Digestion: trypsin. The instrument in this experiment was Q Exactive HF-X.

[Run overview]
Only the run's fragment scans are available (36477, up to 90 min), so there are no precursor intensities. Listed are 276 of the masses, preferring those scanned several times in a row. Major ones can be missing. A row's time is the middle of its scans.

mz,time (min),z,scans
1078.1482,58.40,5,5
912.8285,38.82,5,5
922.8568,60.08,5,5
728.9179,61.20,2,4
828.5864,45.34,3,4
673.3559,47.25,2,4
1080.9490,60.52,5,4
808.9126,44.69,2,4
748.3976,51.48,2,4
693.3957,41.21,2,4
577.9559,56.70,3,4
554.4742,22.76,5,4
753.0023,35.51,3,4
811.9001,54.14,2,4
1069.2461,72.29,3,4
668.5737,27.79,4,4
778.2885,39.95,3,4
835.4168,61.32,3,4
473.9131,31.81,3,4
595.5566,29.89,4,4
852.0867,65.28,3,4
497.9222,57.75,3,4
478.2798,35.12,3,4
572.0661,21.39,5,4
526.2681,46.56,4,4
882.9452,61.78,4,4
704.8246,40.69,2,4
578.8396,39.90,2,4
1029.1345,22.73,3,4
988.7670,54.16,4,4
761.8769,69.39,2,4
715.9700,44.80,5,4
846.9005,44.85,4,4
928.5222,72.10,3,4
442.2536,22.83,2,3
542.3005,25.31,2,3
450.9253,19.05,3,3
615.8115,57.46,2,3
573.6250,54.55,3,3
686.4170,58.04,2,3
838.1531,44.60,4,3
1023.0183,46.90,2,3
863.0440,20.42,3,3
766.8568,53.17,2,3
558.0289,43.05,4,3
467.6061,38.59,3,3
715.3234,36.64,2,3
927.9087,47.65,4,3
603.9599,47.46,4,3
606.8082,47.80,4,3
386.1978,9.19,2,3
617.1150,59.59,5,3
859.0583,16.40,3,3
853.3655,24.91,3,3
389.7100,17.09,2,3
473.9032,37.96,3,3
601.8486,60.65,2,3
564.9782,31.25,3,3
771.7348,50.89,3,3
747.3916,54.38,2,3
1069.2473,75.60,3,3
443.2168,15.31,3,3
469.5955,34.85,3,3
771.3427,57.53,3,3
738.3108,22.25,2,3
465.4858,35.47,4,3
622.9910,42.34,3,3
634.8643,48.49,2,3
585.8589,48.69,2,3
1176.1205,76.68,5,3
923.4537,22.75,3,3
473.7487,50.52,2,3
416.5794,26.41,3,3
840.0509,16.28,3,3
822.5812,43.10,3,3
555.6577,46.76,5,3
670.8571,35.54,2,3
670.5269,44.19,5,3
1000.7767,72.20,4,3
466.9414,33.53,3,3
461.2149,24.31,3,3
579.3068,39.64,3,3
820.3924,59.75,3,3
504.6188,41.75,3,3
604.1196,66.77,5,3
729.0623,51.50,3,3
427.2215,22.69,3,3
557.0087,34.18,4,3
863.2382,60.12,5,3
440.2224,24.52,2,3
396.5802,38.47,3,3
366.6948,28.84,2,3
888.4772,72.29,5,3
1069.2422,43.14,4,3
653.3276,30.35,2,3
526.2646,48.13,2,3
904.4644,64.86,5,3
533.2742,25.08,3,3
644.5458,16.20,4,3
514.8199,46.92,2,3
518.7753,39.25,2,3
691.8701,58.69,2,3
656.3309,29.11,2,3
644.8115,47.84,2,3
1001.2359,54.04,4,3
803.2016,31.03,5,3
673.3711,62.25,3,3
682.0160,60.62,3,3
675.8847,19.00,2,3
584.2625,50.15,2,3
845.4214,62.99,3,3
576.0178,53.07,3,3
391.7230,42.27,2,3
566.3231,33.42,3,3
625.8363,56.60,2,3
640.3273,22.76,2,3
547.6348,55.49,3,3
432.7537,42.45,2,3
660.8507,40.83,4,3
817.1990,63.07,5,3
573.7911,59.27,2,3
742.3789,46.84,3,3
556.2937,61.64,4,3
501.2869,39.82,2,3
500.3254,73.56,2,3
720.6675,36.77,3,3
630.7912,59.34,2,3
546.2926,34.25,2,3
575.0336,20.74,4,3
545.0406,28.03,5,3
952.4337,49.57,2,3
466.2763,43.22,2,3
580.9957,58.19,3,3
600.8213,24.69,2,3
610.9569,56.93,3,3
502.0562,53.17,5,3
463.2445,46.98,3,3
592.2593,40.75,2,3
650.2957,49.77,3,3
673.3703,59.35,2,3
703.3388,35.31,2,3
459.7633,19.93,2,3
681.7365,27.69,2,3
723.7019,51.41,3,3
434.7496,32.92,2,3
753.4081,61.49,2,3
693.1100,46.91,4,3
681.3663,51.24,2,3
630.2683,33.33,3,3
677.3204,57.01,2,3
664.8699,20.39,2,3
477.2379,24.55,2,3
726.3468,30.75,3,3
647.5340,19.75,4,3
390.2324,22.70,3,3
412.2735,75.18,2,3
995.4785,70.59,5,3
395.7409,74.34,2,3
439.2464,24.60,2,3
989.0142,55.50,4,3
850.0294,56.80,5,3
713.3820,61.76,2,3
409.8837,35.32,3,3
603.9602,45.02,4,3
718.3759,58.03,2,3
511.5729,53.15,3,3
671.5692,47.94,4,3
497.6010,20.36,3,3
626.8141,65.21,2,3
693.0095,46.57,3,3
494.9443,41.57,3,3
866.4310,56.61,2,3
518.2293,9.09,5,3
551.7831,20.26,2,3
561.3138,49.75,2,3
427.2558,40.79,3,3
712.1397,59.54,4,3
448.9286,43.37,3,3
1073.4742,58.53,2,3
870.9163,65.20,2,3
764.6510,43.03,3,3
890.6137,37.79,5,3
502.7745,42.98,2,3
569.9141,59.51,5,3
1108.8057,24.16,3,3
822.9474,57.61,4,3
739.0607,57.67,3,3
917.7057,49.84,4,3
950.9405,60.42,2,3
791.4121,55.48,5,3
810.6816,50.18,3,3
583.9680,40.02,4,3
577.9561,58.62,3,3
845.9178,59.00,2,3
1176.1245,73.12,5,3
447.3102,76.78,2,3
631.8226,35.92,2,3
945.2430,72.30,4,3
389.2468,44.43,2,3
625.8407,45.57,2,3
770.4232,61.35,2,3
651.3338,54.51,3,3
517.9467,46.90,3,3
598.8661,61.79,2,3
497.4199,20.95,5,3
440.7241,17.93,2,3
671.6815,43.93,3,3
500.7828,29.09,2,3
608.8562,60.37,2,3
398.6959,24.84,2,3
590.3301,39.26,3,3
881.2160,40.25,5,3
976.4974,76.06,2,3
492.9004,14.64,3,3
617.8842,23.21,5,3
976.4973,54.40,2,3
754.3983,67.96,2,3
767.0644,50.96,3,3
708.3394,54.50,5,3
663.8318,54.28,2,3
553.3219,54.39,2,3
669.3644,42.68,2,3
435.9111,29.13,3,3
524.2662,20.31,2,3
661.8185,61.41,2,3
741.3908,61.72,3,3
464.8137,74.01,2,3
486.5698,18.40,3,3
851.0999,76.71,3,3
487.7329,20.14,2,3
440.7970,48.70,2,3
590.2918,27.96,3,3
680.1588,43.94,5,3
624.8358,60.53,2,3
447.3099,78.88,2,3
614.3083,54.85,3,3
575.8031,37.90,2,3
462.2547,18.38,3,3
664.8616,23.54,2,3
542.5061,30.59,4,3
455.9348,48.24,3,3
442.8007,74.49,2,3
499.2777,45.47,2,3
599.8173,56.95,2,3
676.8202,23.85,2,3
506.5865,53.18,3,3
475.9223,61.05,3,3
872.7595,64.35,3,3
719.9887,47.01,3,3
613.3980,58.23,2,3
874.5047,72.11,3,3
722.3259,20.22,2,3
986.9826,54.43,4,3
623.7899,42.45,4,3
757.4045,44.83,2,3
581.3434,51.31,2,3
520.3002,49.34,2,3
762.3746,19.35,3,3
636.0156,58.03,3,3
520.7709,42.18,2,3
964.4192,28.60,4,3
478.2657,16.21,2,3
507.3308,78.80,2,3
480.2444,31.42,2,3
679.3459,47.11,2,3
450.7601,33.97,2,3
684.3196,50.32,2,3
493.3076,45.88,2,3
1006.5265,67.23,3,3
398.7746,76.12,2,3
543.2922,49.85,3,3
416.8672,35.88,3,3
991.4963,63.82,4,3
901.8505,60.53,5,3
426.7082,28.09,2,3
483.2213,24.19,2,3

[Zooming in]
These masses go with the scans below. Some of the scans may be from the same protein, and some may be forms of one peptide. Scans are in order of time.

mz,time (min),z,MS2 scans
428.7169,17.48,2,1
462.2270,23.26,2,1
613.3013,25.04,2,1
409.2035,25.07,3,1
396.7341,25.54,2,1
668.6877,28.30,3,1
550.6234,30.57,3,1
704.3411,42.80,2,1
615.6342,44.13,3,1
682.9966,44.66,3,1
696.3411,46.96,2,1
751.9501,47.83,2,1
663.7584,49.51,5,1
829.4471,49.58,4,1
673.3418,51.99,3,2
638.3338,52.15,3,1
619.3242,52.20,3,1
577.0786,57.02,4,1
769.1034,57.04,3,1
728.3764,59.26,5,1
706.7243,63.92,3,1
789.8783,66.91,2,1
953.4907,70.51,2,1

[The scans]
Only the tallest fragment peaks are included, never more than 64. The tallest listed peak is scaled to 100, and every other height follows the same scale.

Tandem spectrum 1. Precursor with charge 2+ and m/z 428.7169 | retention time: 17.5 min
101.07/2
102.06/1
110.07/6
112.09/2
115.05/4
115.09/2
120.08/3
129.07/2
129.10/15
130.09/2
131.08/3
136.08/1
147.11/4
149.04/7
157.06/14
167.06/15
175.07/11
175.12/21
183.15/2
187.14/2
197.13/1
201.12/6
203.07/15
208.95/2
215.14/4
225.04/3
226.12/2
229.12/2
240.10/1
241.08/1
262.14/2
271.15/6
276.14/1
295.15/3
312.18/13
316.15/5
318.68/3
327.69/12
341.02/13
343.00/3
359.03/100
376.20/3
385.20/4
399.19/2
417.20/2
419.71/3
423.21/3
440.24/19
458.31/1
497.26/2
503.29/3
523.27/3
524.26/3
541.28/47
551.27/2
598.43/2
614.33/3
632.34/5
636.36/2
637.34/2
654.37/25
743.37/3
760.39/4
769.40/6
Matches: {"SDLTQHR": "99%"}
Identified fragments:
- imm(Q), 101.07
- imm(H), 110.07
- imm(R-NH3), 112.09
- a(2), 175.07
- y(1), 175.12
- int LT-CO, 187.14
- int LT-H2O, 197.13
- int DL-CO, 201.12
- b(2), 203.07
- int LT, 215.14
- int DL, 229.12
- y(4)-H2O++, 262.14
- y(4)++, 271.15
- y(2)-NH3, 295.15
- y(2), 312.18
- b(3), 316.15
- y(5)-H2O++, 318.68
- y(5)++, 327.69
- y(6)-H2O++, 376.20
- y(6)++, 385.20
- b(4)-H2O, 399.19
- b(4), 417.20
- precursor-H2O++, 419.71
- y(3)-NH3, 423.21
- y(3), 440.24
- y(4)-H2O, 523.27
- y(4)-NH3, 524.26
- y(4), 541.28
- y(5)-H2O, 636.36
- y(5)-NH3, 637.34
- y(5), 654.37
- y(6), 769.40

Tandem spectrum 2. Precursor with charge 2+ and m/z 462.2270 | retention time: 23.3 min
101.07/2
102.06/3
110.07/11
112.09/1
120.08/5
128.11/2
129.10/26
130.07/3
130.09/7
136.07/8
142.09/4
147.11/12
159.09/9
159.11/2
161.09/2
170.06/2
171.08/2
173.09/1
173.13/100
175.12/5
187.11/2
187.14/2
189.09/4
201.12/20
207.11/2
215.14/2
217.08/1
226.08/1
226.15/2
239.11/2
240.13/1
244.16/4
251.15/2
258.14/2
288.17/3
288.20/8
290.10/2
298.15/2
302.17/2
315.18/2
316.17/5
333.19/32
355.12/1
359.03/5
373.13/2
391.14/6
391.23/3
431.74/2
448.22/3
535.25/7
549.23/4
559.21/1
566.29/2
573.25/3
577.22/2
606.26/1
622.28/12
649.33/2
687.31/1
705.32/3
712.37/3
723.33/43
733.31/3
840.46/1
Matches: {"SLTSSDWK": "99%"}
Identified fragments:
- y(1)-H2O, 129.10
- y(1)-NH3, 130.09
- y(1), 147.11
- imm(W), 159.09
- int TS-CO, 161.09
- int TS-H2O, 171.08
- a(2), 173.13
- int LT-CO, 187.14
- int TS, 189.09
- b(2), 201.12
- int LT, 215.14
- int SSD, 290.10
- b(3), 302.17
- y(2)-H2O, 315.18
- y(2)-NH3, 316.17
- y(2), 333.19
- int TSSD, 391.14
- y(3), 448.22
- y(4), 535.25
- b(6)-H2O, 573.25
- y(5), 622.28
- y(6)-H2O, 705.32
- y(6), 723.33

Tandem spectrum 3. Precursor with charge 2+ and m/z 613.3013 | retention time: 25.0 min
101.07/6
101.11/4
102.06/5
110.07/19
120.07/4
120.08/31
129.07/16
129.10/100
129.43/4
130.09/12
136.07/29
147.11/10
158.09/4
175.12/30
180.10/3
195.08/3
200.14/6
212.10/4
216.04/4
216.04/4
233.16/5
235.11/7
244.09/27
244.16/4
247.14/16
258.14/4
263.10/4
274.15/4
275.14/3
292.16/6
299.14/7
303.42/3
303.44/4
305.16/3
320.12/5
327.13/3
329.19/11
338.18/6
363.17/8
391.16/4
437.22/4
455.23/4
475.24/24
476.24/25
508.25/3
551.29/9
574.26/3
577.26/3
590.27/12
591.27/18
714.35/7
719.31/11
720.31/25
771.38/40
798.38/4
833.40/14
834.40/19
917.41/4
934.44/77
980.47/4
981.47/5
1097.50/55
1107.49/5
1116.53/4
Matches: {"KYYGYTGAFR": "99%"}
Identified fragments:
- int GA-CO, 101.07
- a(1), 101.11
- imm(F), 120.08
- int GA, 129.07
- imm(Y), 136.07
- y(1)-NH3, 158.09
- y(1), 175.12
- b(2)-H2O, 274.15
- b(2)-NH3, 275.14
- b(2), 292.16
- int YY-CO, 299.14
- y(2)-NH3, 305.16
- int YY, 327.13
- b(3)-H2O, 437.22
- b(3), 455.23
- y(5), 551.29
- y(6), 714.35
- y(7), 771.38
- y(8)-NH3, 917.41
- y(8), 934.44
- y(9), 1097.50

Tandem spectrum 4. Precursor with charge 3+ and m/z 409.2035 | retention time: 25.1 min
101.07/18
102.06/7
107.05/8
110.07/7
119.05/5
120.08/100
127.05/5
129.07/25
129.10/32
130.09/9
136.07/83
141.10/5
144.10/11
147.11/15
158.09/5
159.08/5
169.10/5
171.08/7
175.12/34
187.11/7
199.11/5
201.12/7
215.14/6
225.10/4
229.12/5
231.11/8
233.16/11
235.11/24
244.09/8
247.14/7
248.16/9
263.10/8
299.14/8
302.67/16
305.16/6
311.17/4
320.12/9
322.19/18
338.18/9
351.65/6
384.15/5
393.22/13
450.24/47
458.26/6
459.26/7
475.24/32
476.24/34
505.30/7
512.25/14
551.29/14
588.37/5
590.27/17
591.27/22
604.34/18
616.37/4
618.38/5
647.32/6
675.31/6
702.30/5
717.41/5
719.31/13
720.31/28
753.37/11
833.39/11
Matches: {"KYYGYTGAFR": "99%"}
Identified fragments:
- imm(F), 120.08
- imm(Y), 136.07
- y(1)-NH3, 158.09
- y(1), 175.12
- y(2)-NH3, 305.16
- y(2), 322.19
- int YYG, 384.15
- y(3), 393.22
- y(4), 450.24
- b(4), 512.25
- y(5), 551.29
- a(5), 647.32
- b(5), 675.31
- y(7)-H2O, 753.37

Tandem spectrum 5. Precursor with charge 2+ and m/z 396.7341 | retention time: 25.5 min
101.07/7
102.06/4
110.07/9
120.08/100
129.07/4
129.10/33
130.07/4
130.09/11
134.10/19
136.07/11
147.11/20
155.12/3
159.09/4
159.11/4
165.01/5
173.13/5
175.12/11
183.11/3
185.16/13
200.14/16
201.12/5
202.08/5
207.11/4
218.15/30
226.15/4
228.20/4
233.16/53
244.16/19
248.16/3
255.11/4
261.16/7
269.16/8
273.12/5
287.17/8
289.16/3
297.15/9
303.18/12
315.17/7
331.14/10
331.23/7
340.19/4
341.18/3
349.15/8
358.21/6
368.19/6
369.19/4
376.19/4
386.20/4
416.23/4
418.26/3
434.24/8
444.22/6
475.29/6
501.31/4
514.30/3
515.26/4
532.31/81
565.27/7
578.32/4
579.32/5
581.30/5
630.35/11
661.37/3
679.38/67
Matches: {"IFGGSIAK": "85%", "LFSNIAK": "15%"}
Identified fragments, taking the likeliest candidate:
- imm(F), 120.08
- y(1)-H2O, 129.10
- y(1)-NH3, 130.09
- y(1), 147.11
- y(2)-H2O, 200.14
- y(2)-NH3, 201.12
- int GGS, 202.08
- y(2), 218.15
- a(2), 233.16
- b(2), 261.16
- int GGSI, 315.17
- y(3), 331.23
- y(7)++, 340.19
- int FGGS, 349.15
- y(4), 418.26
- b(5)-H2O, 444.22
- y(5), 475.29
- y(6)-H2O, 514.30
- y(6), 532.31
- y(7)-H2O, 661.37
- y(7), 679.38

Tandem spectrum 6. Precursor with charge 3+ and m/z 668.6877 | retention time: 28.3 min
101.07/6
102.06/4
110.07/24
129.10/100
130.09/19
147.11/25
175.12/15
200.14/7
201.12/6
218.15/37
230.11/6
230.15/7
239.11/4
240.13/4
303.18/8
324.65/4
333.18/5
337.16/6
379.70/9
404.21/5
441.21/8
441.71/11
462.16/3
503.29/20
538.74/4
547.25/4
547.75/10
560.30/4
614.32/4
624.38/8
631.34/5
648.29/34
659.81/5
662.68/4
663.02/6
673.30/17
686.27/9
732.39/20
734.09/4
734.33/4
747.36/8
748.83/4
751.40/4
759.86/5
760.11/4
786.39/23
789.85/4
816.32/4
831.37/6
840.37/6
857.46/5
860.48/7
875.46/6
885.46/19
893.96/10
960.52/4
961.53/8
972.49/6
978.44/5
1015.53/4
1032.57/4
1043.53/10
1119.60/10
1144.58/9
Matches: {"TWRNDLVSATKTQVADAK": "99%"}
Identified fragments:
- imm(Q), 101.07
- y(1)-H2O, 129.10
- y(1)-NH3, 130.09
- y(1), 147.11
- y(2)-H2O, 200.14
- y(2)-NH3, 201.12
- y(2), 218.15
- int TQ, 230.11
- int TK, 230.15
- y(3), 333.18
- b(5)++, 337.16
- y(4), 404.21
- y(11)++, 560.30
- y(6)-NH3, 614.32
- y(6), 631.34
- precursor-H2O+++, 662.68
- precursor-NH3+++, 663.02
- b(5), 673.30
- y(7), 732.39
- b(13)++, 751.40
- b(6), 786.39
- a(7), 857.46
- y(8), 860.48
- b(7), 885.46
- b(16)++, 893.96
- y(9), 961.53
- b(8), 972.49
- y(10)-NH3, 1015.53
- y(10), 1032.57
- b(9), 1043.53
- y(11), 1119.60
- b(10), 1144.58

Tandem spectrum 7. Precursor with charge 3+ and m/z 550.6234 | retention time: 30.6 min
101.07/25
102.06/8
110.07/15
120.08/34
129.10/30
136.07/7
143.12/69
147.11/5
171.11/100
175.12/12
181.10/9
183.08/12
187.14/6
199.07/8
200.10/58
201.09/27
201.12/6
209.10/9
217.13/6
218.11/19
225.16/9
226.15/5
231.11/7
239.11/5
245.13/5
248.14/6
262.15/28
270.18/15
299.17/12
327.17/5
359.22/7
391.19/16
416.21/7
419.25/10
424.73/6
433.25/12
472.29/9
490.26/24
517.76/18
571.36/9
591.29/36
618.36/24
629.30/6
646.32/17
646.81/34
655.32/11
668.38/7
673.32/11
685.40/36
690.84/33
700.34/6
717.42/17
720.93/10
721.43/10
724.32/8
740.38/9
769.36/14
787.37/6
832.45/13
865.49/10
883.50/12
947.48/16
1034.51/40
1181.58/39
Matches: {"VAVAQFSDDVKVESR": "99%"}
Identified fragments:
- imm(Q), 101.07
- imm(E), 102.06
- imm(F), 120.08
- a(2), 143.12
- b(2), 171.11
- y(1), 175.12
- int AQ, 200.10
- y(2), 262.15
- b(3), 270.18
- int VAQ, 299.17
- y(6)++, 359.22
- y(3), 391.19
- y(4), 490.26
- y(9)++, 517.76
- y(10)++, 591.29
- y(5), 618.36
- y(11)-H2O++, 646.32
- y(11)-NH3++, 646.81
- y(11)++, 655.32
- y(12)++, 690.84
- y(6), 717.42
- y(13)++, 740.38
- y(7), 832.45
- y(8), 947.48
- y(9), 1034.51
- y(10), 1181.58

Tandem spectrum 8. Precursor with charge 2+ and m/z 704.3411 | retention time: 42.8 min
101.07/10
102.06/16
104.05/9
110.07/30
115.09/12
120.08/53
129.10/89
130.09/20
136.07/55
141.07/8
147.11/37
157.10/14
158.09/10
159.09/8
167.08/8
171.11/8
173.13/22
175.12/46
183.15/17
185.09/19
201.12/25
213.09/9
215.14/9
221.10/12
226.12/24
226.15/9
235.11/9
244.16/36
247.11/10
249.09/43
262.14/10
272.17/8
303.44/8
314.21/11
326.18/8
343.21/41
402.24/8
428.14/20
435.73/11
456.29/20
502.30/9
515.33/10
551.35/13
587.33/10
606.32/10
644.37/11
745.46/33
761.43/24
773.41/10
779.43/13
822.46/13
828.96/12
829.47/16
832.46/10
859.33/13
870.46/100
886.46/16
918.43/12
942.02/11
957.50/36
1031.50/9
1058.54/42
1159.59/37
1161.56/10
Matches: {"M(+15.99)TTTSPWMLPAR": "99%"}
Identified fragments:
- imm(M), 104.05
- y(1)-NH3, 158.09
- imm(W), 159.09
- y(1), 175.12
- b(2)-CH4SO, 185.09
- a(2), 221.10
- b(2), 249.09
- y(3)-NH3, 326.18
- y(3), 343.21
- y(7)++, 435.73
- y(4), 456.29
- y(5), 587.33
- y(6), 773.41
- y(7), 870.46
- y(8), 957.50
- y(9), 1058.54
- y(10), 1159.59

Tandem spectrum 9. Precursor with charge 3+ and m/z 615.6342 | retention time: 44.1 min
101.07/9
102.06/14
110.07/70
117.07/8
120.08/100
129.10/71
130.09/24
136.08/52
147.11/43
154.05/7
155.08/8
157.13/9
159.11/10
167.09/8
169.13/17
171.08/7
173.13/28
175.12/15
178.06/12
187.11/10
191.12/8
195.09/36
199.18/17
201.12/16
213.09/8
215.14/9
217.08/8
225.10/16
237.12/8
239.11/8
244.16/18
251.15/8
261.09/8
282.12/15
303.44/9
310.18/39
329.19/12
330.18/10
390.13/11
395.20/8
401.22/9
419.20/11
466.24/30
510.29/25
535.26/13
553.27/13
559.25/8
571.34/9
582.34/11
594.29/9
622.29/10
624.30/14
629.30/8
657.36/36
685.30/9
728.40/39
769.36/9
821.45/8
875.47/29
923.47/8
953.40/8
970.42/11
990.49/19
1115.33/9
Matches: {"GHSLASSNTDFAFSLYK": "99%"}
Identified fragments:
- imm(H), 110.07
- imm(F), 120.08
- y(1)-H2O, 129.10
- y(1)-NH3, 130.09
- imm(Y), 136.08
- y(1), 147.11
- a(2), 167.09
- int SL-CO, 173.13
- b(2), 195.09
- int SL, 201.12
- int TD, 217.08
- int HS, 225.10
- b(3), 282.12
- y(2), 310.18
- b(4), 395.20
- b(9)-H2O++, 419.20
- b(5), 466.24
- y(4), 510.29
- b(6)-H2O, 535.26
- b(6), 553.27
- b(11)++, 559.25
- y(10)-H2O++, 594.29
- b(7)-H2O, 622.29
- y(5), 657.36
- y(6), 728.40
- y(7), 875.47
- b(10)-NH3, 953.40
- b(10), 970.42
- y(8), 990.49

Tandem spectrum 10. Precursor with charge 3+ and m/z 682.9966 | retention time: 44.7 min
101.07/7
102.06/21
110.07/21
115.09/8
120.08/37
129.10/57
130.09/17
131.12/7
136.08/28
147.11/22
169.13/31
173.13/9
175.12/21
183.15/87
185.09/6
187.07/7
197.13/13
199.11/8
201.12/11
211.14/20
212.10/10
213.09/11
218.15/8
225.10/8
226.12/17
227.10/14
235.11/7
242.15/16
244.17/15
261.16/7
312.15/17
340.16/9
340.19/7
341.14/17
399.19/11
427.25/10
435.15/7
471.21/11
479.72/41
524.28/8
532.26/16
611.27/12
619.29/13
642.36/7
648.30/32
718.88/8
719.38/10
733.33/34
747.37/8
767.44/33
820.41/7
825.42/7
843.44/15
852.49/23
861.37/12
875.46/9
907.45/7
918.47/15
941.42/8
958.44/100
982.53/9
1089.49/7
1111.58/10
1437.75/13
Matches: {"IQTVSFAGGPMPQNSPMER": "90%"}
Identified fragments:
- imm(Q), 101.07
- imm(E), 102.06
- imm(F), 120.08
- y(1), 175.12
- int GGP, 212.10
- b(2), 242.15
- int PQN, 340.16
- y(8)-NH3++, 471.21
- y(8)++, 479.72
- y(4), 532.26
- y(5), 619.29
- y(6), 733.33
- b(9)-H2O, 843.44
- y(8)-NH3, 941.42
- y(8), 958.44
- y(9), 1089.49

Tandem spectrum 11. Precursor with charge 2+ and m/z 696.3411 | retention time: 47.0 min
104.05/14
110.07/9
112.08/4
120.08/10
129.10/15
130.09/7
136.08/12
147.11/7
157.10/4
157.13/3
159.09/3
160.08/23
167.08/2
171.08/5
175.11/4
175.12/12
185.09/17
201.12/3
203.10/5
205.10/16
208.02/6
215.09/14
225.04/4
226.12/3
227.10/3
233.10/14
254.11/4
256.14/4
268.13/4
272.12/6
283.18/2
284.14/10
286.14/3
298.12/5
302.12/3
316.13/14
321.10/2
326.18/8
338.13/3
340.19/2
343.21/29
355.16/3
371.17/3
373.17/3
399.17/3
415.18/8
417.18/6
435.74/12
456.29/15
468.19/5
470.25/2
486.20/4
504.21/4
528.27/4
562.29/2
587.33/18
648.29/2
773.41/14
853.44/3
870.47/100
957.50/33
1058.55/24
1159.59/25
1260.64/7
Relative to scan 8, this peptide measures about 16.00 Da lighter. Shared peaks include that scan's y(4), y(5), y(6), y(7), y(7)++, y(8), y(9) and y(10). Shifted by that mass: that scan's b(2) to 233.10.
Matches: {"MTTTSPWMLPAR": "99%"}
Identified fragments:
- imm(M), 104.05
- int SP-CO, 157.10
- imm(W), 159.09
- int SP-H2O, 167.08
- int TT-CO, 175.11
- y(1), 175.12
- int SP, 185.09
- int TT, 203.10
- a(2), 205.10
- b(2)-H2O, 215.09
- b(2), 233.10
- int PW-CO, 256.14
- int TSP-H2O, 268.13
- int PW, 284.14
- int TSP, 286.14
- b(3)-H2O, 316.13
- y(3)-NH3, 326.18
- y(3), 343.21
- int SPW, 371.17
- int PWM, 415.18
- b(4)-H2O, 417.18
- y(7)++, 435.74
- y(4), 456.29
- y(8)-H2O++, 470.25
- b(5)-H2O, 504.21
- int PWML, 528.27
- y(5), 587.33
- y(6), 773.41
- y(7)-NH3, 853.44
- y(7), 870.47
- y(8), 957.50
- y(9), 1058.55
- y(10), 1159.59
- y(11), 1260.64

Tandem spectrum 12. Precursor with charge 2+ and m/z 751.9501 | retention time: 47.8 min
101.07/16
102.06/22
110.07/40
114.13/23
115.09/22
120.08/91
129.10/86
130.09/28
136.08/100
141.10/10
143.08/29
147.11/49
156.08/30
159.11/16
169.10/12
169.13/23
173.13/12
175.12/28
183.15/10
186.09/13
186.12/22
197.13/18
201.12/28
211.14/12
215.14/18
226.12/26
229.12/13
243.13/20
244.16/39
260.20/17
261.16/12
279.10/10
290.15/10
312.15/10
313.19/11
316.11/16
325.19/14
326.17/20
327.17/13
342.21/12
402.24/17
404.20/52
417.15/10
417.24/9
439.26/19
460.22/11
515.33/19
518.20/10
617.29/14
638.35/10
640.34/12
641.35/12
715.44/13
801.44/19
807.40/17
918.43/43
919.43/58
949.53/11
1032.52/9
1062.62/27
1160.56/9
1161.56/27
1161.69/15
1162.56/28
Matches: {"VGK(+57.02)VLNSVLFELK": "35%"}
Identified fragments:
- imm(E), 102.06
- imm(F), 120.08
- a(2), 129.10
- y(1)-NH3, 130.09
- y(1), 147.11
- y(2), 260.20
- b(3)-NH3, 325.19
- b(3), 342.21
- y(8), 949.53
- y(9), 1062.62
- y(10), 1161.69

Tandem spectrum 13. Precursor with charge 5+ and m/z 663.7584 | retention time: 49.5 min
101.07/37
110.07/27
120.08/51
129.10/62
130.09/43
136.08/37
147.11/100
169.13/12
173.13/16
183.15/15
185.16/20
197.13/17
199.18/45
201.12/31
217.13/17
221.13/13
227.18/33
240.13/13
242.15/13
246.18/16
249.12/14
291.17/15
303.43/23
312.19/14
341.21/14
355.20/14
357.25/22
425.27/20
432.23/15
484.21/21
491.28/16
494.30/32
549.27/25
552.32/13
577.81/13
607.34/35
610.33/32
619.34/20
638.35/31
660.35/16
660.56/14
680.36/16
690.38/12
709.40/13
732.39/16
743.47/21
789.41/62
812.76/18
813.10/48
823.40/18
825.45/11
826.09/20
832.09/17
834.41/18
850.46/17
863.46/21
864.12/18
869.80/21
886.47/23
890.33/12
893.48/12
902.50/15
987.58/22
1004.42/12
Matches: {"SGLKSHVLQLTNHQVHRLEEELQFSLGSK": "90%"}
Identified fragments:
- imm(Q), 101.07
- imm(H), 110.07
- imm(F), 120.08
- y(1)-H2O, 129.10
- y(1)-NH3, 130.09
- y(1), 147.11
- b(3)-H2O, 240.13
- y(3), 291.17
- b(7)++, 355.20
- y(5), 491.28
- b(6), 610.33
- y(6), 638.35
- precursor-NH3^5, 660.35
- b(7), 709.40
- b(21)+++, 812.76
- b(21)+++ 13C, 813.10
- b(22)+++, 850.46
- y(15)++, 886.47

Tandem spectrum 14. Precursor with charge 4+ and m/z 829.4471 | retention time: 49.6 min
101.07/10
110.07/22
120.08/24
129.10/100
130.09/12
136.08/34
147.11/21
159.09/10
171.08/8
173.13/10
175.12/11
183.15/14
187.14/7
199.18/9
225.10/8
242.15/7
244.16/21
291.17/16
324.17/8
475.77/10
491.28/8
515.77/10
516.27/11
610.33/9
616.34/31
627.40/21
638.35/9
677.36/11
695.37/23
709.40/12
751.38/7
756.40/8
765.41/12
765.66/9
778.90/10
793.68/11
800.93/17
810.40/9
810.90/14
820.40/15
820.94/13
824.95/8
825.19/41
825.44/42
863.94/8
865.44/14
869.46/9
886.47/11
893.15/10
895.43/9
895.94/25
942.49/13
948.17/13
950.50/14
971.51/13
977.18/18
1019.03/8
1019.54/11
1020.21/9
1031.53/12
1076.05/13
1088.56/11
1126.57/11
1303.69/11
Same neutral mass as scan 13, at another charge and at about the same time. Recurring here: scan 13's b(6), b(7), y(1), y(3), y(5), y(6) and y(15)++.
Matches: {"SGLKSHVLQLTNHQVHRLEEELQFSLGSK": "99%"}
Identified fragments:
- imm(Q), 101.07
- imm(H), 110.07
- imm(F), 120.08
- y(1)-H2O, 129.10
- y(1)-NH3, 130.09
- y(1), 147.11
- y(3), 291.17
- int SHV, 324.17
- b(9)++, 475.77
- y(5), 491.28
- b(6), 610.33
- y(6), 638.35
- b(7), 709.40
- y(19)+++, 751.38
- precursor-H2O++++, 824.95
- precursor-NH3++++, 825.19
- precursor-NH3++++ 13C, 825.44
- y(22)+++, 869.46
- y(15)++, 886.47
- b(23)+++, 893.15
- y(24)+++, 948.17
- y(16)++, 950.50
- y(25)+++, 977.18
- y(17)++, 1019.03
- y(18)++, 1076.05
- y(19)++, 1126.57
- y(22)++, 1303.69

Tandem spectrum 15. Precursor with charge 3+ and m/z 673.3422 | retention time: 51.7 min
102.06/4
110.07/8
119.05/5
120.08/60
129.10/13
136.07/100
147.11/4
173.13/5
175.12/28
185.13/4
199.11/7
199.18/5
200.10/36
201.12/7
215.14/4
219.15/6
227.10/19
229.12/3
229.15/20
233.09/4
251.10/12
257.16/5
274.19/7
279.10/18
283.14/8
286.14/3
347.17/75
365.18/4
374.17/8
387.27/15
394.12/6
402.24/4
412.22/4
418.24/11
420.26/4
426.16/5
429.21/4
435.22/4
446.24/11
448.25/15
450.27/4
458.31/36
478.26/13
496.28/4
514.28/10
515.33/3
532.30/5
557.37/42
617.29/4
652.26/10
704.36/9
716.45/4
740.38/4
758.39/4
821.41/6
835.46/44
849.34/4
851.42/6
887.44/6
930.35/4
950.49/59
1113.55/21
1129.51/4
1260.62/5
Matches: {"AK(+162.05)GIPEFYDYDVALVR": "85%"}
Identified fragments:
- imm(E), 102.06
- imm(F), 120.08
- imm(Y), 136.07
- y(1), 175.12
- int AL, 185.13
- int PE-CO, 199.11
- int PE, 227.10
- int YD-CO, 251.10
- y(2)-NH3, 257.16
- y(2), 274.19
- int YD, 279.10
- int DVA, 286.14
- int PEF, 374.17
- y(3), 387.27
- int DYD, 394.12
- int FYD, 426.16
- y(4), 458.31
- b(4)-H2O, 514.28
- b(4), 532.30
- y(5), 557.37
- int PEFYD, 652.26
- b(6)-H2O, 740.38
- b(6), 758.39
- y(7), 835.46
- b(7)-H2O, 887.44
- y(8), 950.49
- y(9), 1113.55
- y(10), 1260.62

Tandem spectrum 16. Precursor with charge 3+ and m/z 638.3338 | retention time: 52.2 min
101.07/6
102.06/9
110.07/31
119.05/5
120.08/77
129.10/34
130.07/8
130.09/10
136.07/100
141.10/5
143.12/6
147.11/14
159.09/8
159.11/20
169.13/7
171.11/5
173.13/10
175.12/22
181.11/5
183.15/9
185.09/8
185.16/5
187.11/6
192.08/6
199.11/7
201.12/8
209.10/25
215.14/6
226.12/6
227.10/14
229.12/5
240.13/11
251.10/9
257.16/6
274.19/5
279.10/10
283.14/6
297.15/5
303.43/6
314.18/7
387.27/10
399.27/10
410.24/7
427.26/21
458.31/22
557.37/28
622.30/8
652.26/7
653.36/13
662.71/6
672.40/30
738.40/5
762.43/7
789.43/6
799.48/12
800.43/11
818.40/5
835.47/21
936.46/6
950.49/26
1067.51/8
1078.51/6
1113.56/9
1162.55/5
Matches: {"AK(+57.02)GIPEFYDYDVALVR": "45%", "(+57.02)-AKGIPEFYDYDVALVR": "30%"}
Identified fragments, taking the likeliest candidate:
- imm(E), 102.06
- b(2)-H2O++, 120.08
- imm(Y), 136.07
- int GI-CO, 143.12
- int GI, 171.11
- y(1), 175.12
- int PE-CO, 199.11
- int PE, 227.10
- b(2)-NH3, 240.13
- int YD-CO, 251.10
- b(2), 257.16
- y(2), 274.19
- int YD, 279.10
- b(3)-NH3, 297.15
- b(3), 314.18
- y(3), 387.27
- a(4), 399.27
- b(4)-NH3, 410.24
- b(4), 427.26
- y(4), 458.31
- y(5), 557.37
- y(10)-NH3++, 622.30
- int PEFYD, 652.26
- b(6), 653.36
- y(6), 672.40
- b(7), 800.43
- y(7), 835.47
- y(8), 950.49
- b(9), 1078.51
- y(9), 1113.56

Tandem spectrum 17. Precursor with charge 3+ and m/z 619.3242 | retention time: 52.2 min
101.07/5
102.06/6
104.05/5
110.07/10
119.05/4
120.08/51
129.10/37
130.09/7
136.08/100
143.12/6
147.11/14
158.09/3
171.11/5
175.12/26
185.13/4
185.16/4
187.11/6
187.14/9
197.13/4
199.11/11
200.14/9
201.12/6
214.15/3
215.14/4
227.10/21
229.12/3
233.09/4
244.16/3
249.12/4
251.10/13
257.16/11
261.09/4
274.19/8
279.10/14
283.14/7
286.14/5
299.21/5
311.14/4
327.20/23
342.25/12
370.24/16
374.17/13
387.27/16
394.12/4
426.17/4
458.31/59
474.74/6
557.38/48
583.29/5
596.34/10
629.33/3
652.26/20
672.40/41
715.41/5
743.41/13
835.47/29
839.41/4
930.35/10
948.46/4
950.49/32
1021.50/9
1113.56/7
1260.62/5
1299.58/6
Relative to scan 15, the neutral mass is about 162.05 Da lighter. Shared peaks include scan 15's y(2), y(3), y(4), y(5), y(7), y(8), y(9) and y(10). Moved by the same mass: scan 15's b(4) to 370.24, b(6) to 596.34.
Matches: {"AKGIPEFYDYDVALVR": "99%"}
Identified fragments:
- imm(E), 102.06
- b(3)-H2O++, 120.08
- imm(Y), 136.08
- int GI-CO, 143.12
- y(1)-NH3, 158.09
- int GI, 171.11
- y(1), 175.12
- int AL, 185.13
- int PE-CO, 199.11
- b(2), 200.14
- int PE, 227.10
- int YD-CO, 251.10
- b(3), 257.16
- y(2), 274.19
- int YD, 279.10
- int FY-CO, 283.14
- int DVA, 286.14
- int KGI, 299.21
- int FY, 311.14
- a(4), 342.25
- b(4), 370.24
- int PEF, 374.17
- y(3), 387.27
- int DYD, 394.12
- int FYD, 426.17
- y(4), 458.31
- y(5), 557.38
- b(6), 596.34
- int PEFYD, 652.26
- y(6), 672.40
- a(7), 715.41
- b(7), 743.41
- y(7), 835.47
- y(8), 950.49
- b(9), 1021.50
- y(9), 1113.56
- y(10), 1260.62
- b(11), 1299.58

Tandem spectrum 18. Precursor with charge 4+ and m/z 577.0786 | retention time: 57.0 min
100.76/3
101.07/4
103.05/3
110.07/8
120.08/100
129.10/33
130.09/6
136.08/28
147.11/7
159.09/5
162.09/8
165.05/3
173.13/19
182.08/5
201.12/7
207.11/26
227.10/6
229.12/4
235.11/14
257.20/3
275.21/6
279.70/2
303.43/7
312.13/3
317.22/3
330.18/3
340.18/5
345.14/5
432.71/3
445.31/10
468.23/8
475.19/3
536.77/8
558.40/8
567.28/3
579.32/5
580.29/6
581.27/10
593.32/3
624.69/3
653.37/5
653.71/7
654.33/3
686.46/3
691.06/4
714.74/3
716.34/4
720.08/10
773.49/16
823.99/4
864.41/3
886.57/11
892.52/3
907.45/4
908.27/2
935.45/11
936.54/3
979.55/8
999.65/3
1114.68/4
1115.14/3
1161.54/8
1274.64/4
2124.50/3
Matches: {"FSISSHYQLKDILSQLGIKK": "98%"}
Identified fragments:
- imm(Q), 101.07
- imm(H), 110.07
- imm(F), 120.08
- y(1)-H2O, 129.10
- y(1)-NH3, 130.09
- imm(Y), 136.08
- y(1), 147.11
- int SI-CO, 173.13
- int SI, 201.12
- a(2), 207.11
- int DI, 229.12
- b(2), 235.11
- y(2)-H2O, 257.20
- y(2), 275.21
- y(5)++, 279.70
- int SSH, 312.13
- b(3)-H2O, 330.18
- y(4), 445.31
- int SSHY, 475.19
- y(5), 558.40
- y(17)+++, 653.37
- y(17)+++ 13C, 653.71
- y(6), 686.46
- y(18)+++, 691.06
- y(19)+++, 720.08
- y(7), 773.49
- y(14)++, 823.99
- y(8), 886.57
- y(15)++, 892.52
- y(17)++, 979.55
- y(9), 999.65
- y(10), 1114.68

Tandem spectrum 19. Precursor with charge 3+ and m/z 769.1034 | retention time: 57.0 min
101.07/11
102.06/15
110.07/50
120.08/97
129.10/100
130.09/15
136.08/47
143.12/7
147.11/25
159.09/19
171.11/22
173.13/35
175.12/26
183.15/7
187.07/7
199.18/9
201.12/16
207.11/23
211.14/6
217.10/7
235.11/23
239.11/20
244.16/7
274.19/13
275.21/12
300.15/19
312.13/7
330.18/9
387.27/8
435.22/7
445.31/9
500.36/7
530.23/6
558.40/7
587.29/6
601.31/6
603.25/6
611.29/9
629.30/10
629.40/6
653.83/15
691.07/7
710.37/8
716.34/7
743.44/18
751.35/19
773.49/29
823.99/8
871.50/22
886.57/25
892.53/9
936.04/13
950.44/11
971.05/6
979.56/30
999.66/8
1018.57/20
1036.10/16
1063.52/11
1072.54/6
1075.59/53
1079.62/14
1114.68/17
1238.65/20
The same neutral mass as scan 18, at another charge and at about the same time. The peaks in common include that scan's y(7), y(8), y(9), y(10), y(14)++, y(15)++, y(17)++ and y(18)+++.
Matches: {"FSISSHYQLKDILSQLGIKK": "99%"}
Identified fragments:
- imm(Q), 101.07
- imm(H), 110.07
- imm(F), 120.08
- y(1)-H2O, 129.10
- y(1)-NH3, 130.09
- imm(Y), 136.08
- int LG-CO, 143.12
- y(1), 147.11
- int LG, 171.11
- int SI-CO, 173.13
- int SI, 201.12
- a(2), 207.11
- b(2)-H2O, 217.10
- b(2), 235.11
- y(2), 275.21
- int SSH, 312.13
- b(3)-H2O, 330.18
- b(4), 435.22
- y(4), 445.31
- y(5), 558.40
- b(11)++, 653.83
- y(18)+++, 691.07
- b(12)++, 710.37
- y(7), 773.49
- y(14)++, 823.99
- y(8), 886.57
- y(15)++, 892.53
- y(16)++, 936.04
- b(8), 950.44
- y(17)-NH3++, 971.05
- y(17)++, 979.56
- y(9), 999.66
- y(18)++, 1036.10
- b(9), 1063.52
- y(19)++, 1079.62
- y(10), 1114.68

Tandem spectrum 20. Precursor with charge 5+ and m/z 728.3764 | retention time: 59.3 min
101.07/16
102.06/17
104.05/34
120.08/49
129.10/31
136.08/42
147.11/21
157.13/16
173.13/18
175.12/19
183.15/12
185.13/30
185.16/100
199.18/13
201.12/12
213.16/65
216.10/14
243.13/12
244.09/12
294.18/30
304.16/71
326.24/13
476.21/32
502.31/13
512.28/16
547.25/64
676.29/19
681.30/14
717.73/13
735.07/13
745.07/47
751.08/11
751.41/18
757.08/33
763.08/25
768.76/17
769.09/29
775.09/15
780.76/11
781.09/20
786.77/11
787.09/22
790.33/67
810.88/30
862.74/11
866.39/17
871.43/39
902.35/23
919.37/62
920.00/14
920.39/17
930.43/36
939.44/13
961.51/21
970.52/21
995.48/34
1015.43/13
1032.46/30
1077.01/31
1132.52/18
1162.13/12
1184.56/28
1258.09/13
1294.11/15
Matches: {"ITK(+162.05)TILQMSLDHHIVTPLTAMVIENEAGDER": "35%"}
Identified fragments:
- imm(Q), 101.07
- imm(E), 102.06
- imm(M), 104.05
- y(1), 175.12
- int AGD, 244.09
- y(2), 304.16
- y(4), 476.21
- y(5), 547.25
- y(6), 676.29
- b(19)+++, 769.09
- y(7), 790.33
- y(8)-NH3, 902.35
- y(8), 919.37
- y(9)-NH3, 1015.43
- y(9), 1032.46

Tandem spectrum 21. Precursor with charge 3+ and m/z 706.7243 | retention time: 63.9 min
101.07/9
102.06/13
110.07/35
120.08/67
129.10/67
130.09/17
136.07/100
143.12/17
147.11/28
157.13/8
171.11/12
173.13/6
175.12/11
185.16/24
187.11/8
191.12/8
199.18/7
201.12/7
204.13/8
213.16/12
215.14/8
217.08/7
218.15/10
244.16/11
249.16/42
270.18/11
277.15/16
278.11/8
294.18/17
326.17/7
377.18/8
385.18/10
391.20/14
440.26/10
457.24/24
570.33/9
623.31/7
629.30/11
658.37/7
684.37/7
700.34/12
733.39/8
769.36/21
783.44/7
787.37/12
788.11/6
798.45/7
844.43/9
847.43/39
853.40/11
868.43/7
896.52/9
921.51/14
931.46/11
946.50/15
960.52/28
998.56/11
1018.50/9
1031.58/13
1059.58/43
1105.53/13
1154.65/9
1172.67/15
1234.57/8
Matches: {"YLSPRTELVLVNYIYFK": "99%"}
Identified fragments:
- imm(E), 102.06
- imm(F), 120.08
- y(1)-H2O, 129.10
- y(1)-NH3, 130.09
- imm(Y), 136.07
- y(1), 147.11
- int LS-CO, 173.13
- int LV-CO, 185.16
- int LS, 201.12
- int LV, 213.16
- a(2), 249.16
- b(2), 277.15
- int NY, 278.11
- y(2), 294.18
- int VNY, 377.18
- int NYI, 391.20
- y(3), 457.24
- y(4), 570.33
- y(5), 733.39
- b(7), 847.43
- y(15)++, 921.51
- y(7), 946.50
- b(8), 960.52
- a(9), 1031.58
- b(9), 1059.58
- b(10)-H2O, 1154.65
- b(10), 1172.67
Probable co-eluting peptide: HTFSGVASVESSSGEAFHVGK (3+, m/z 707.34): y(2) 204.13, y(4) 440.26, b(6) 629.30, y(6) 658.37, b(7) 700.34, b(8) 787.37, y(8) 844.43, y(9) 931.46, y(10) 1018.50, y(11) 1105.53, y(12) 1234.57

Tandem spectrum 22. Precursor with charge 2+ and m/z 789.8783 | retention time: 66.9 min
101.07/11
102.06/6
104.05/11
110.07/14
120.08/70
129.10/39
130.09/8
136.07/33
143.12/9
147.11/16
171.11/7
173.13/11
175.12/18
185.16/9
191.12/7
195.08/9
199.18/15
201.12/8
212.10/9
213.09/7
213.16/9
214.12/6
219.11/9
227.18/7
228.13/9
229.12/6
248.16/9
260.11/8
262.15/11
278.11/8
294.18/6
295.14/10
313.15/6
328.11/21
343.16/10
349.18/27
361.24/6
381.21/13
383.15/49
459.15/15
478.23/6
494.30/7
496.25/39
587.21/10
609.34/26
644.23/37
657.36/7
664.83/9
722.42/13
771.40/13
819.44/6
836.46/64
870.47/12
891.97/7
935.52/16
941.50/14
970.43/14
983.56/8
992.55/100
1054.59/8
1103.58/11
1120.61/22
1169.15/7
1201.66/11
Matches: {"(-17.03)-QTDMQGVNLLFSSR": "90%"}
Identified fragments:
- imm(Q), 101.07
- imm(M), 104.05
- imm(F), 120.08
- y(1), 175.12
- b(2)-H2O, 195.08
- int LL-CO, 199.18
- b(2), 213.09
- int VN, 214.12
- int LL, 227.18
- int NL, 228.13
- int MQ, 260.11
- y(2), 262.15
- b(3), 328.11
- y(3), 349.18
- b(4), 459.15
- y(4), 496.25
- b(5), 587.21
- y(5), 609.34
- b(6), 644.23
- y(6), 722.42
- y(7)-NH3, 819.44
- y(7), 836.46
- y(8), 935.52
- b(9), 970.43
- y(9), 992.55
- y(10)-NH3, 1103.58
- y(10), 1120.61

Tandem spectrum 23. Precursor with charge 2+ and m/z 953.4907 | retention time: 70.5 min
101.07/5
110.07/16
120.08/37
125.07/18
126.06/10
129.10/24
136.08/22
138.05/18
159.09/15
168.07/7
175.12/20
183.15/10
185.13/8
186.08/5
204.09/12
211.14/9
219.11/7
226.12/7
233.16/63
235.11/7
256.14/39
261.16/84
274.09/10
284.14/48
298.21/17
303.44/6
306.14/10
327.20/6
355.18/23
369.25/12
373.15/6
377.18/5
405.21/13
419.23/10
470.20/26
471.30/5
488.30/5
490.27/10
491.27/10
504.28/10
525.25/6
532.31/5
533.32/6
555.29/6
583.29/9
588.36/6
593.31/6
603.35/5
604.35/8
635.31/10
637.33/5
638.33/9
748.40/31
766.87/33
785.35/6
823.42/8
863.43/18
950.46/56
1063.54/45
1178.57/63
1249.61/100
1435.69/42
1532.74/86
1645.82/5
Matches: {"IFLPWADLSDLMVTER": "99%"}
Identified fragments:
- imm(F), 120.08
- imm(W), 159.09
- y(1), 175.12
- int LP-CO, 183.15
- int LP, 211.14
- a(2), 233.16
- int PW-CO, 256.14
- b(2), 261.16
- int PW, 284.14
- int PWA, 355.18
- int WAD, 373.15
- y(3), 405.21
- int PWAD, 470.20
- b(4), 471.30
- y(4), 504.28
- int PWADL, 583.29
- y(5), 635.31
- y(6), 748.40
- y(13)++, 766.87
- y(14)++, 823.42
- y(7), 863.43
- y(8), 950.46
- y(9), 1063.54
- y(10), 1178.57
- y(11), 1249.61
- y(12), 1435.69
- y(13), 1532.74
- y(14), 1645.82

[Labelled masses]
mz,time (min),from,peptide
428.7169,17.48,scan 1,SDLTQHR
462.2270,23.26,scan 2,SLTSSDWK
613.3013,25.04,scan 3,KYYGYTGAFR
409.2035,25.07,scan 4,KYYGYTGAFR
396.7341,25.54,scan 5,IFGGSIAK
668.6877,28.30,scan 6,TWRNDLVSATKTQVADAK
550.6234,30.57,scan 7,VAVAQFSDDVKVESR
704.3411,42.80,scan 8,M(+15.99)TTTSPWMLPAR
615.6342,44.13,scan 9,GHSLASSNTDFAFSLYK
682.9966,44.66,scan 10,IQTVSFAGGPMPQNSPMER
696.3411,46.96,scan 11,MTTTSPWMLPAR
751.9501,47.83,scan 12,VGK(+57.02)VLNSVLFELK (only a guess)
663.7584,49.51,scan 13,SGLKSHVLQLTNHQVHRLEEELQFSLGSK
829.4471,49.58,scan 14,SGLKSHVLQLTNHQVHRLEEELQFSLGSK
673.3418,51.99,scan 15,AK(+162.05)GIPEFYDYDVALVR
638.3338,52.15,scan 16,AK(+57.02)GIPEFYDYDVALVR (only a guess)
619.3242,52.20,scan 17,AKGIPEFYDYDVALVR
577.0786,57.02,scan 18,FSISSHYQLKDILSQLGIKK
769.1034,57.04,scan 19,FSISSHYQLKDILSQLGIKK
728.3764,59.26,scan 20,ITK(+162.05)TILQMSLDHHIVTPLTAMVIENEAGDER (only a guess)
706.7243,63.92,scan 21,YLSPRTELVLVNYIYFK
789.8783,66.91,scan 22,(-17.03)-QTDMQGVNLLFSSR
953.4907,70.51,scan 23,IFLPWADLSDLMVTER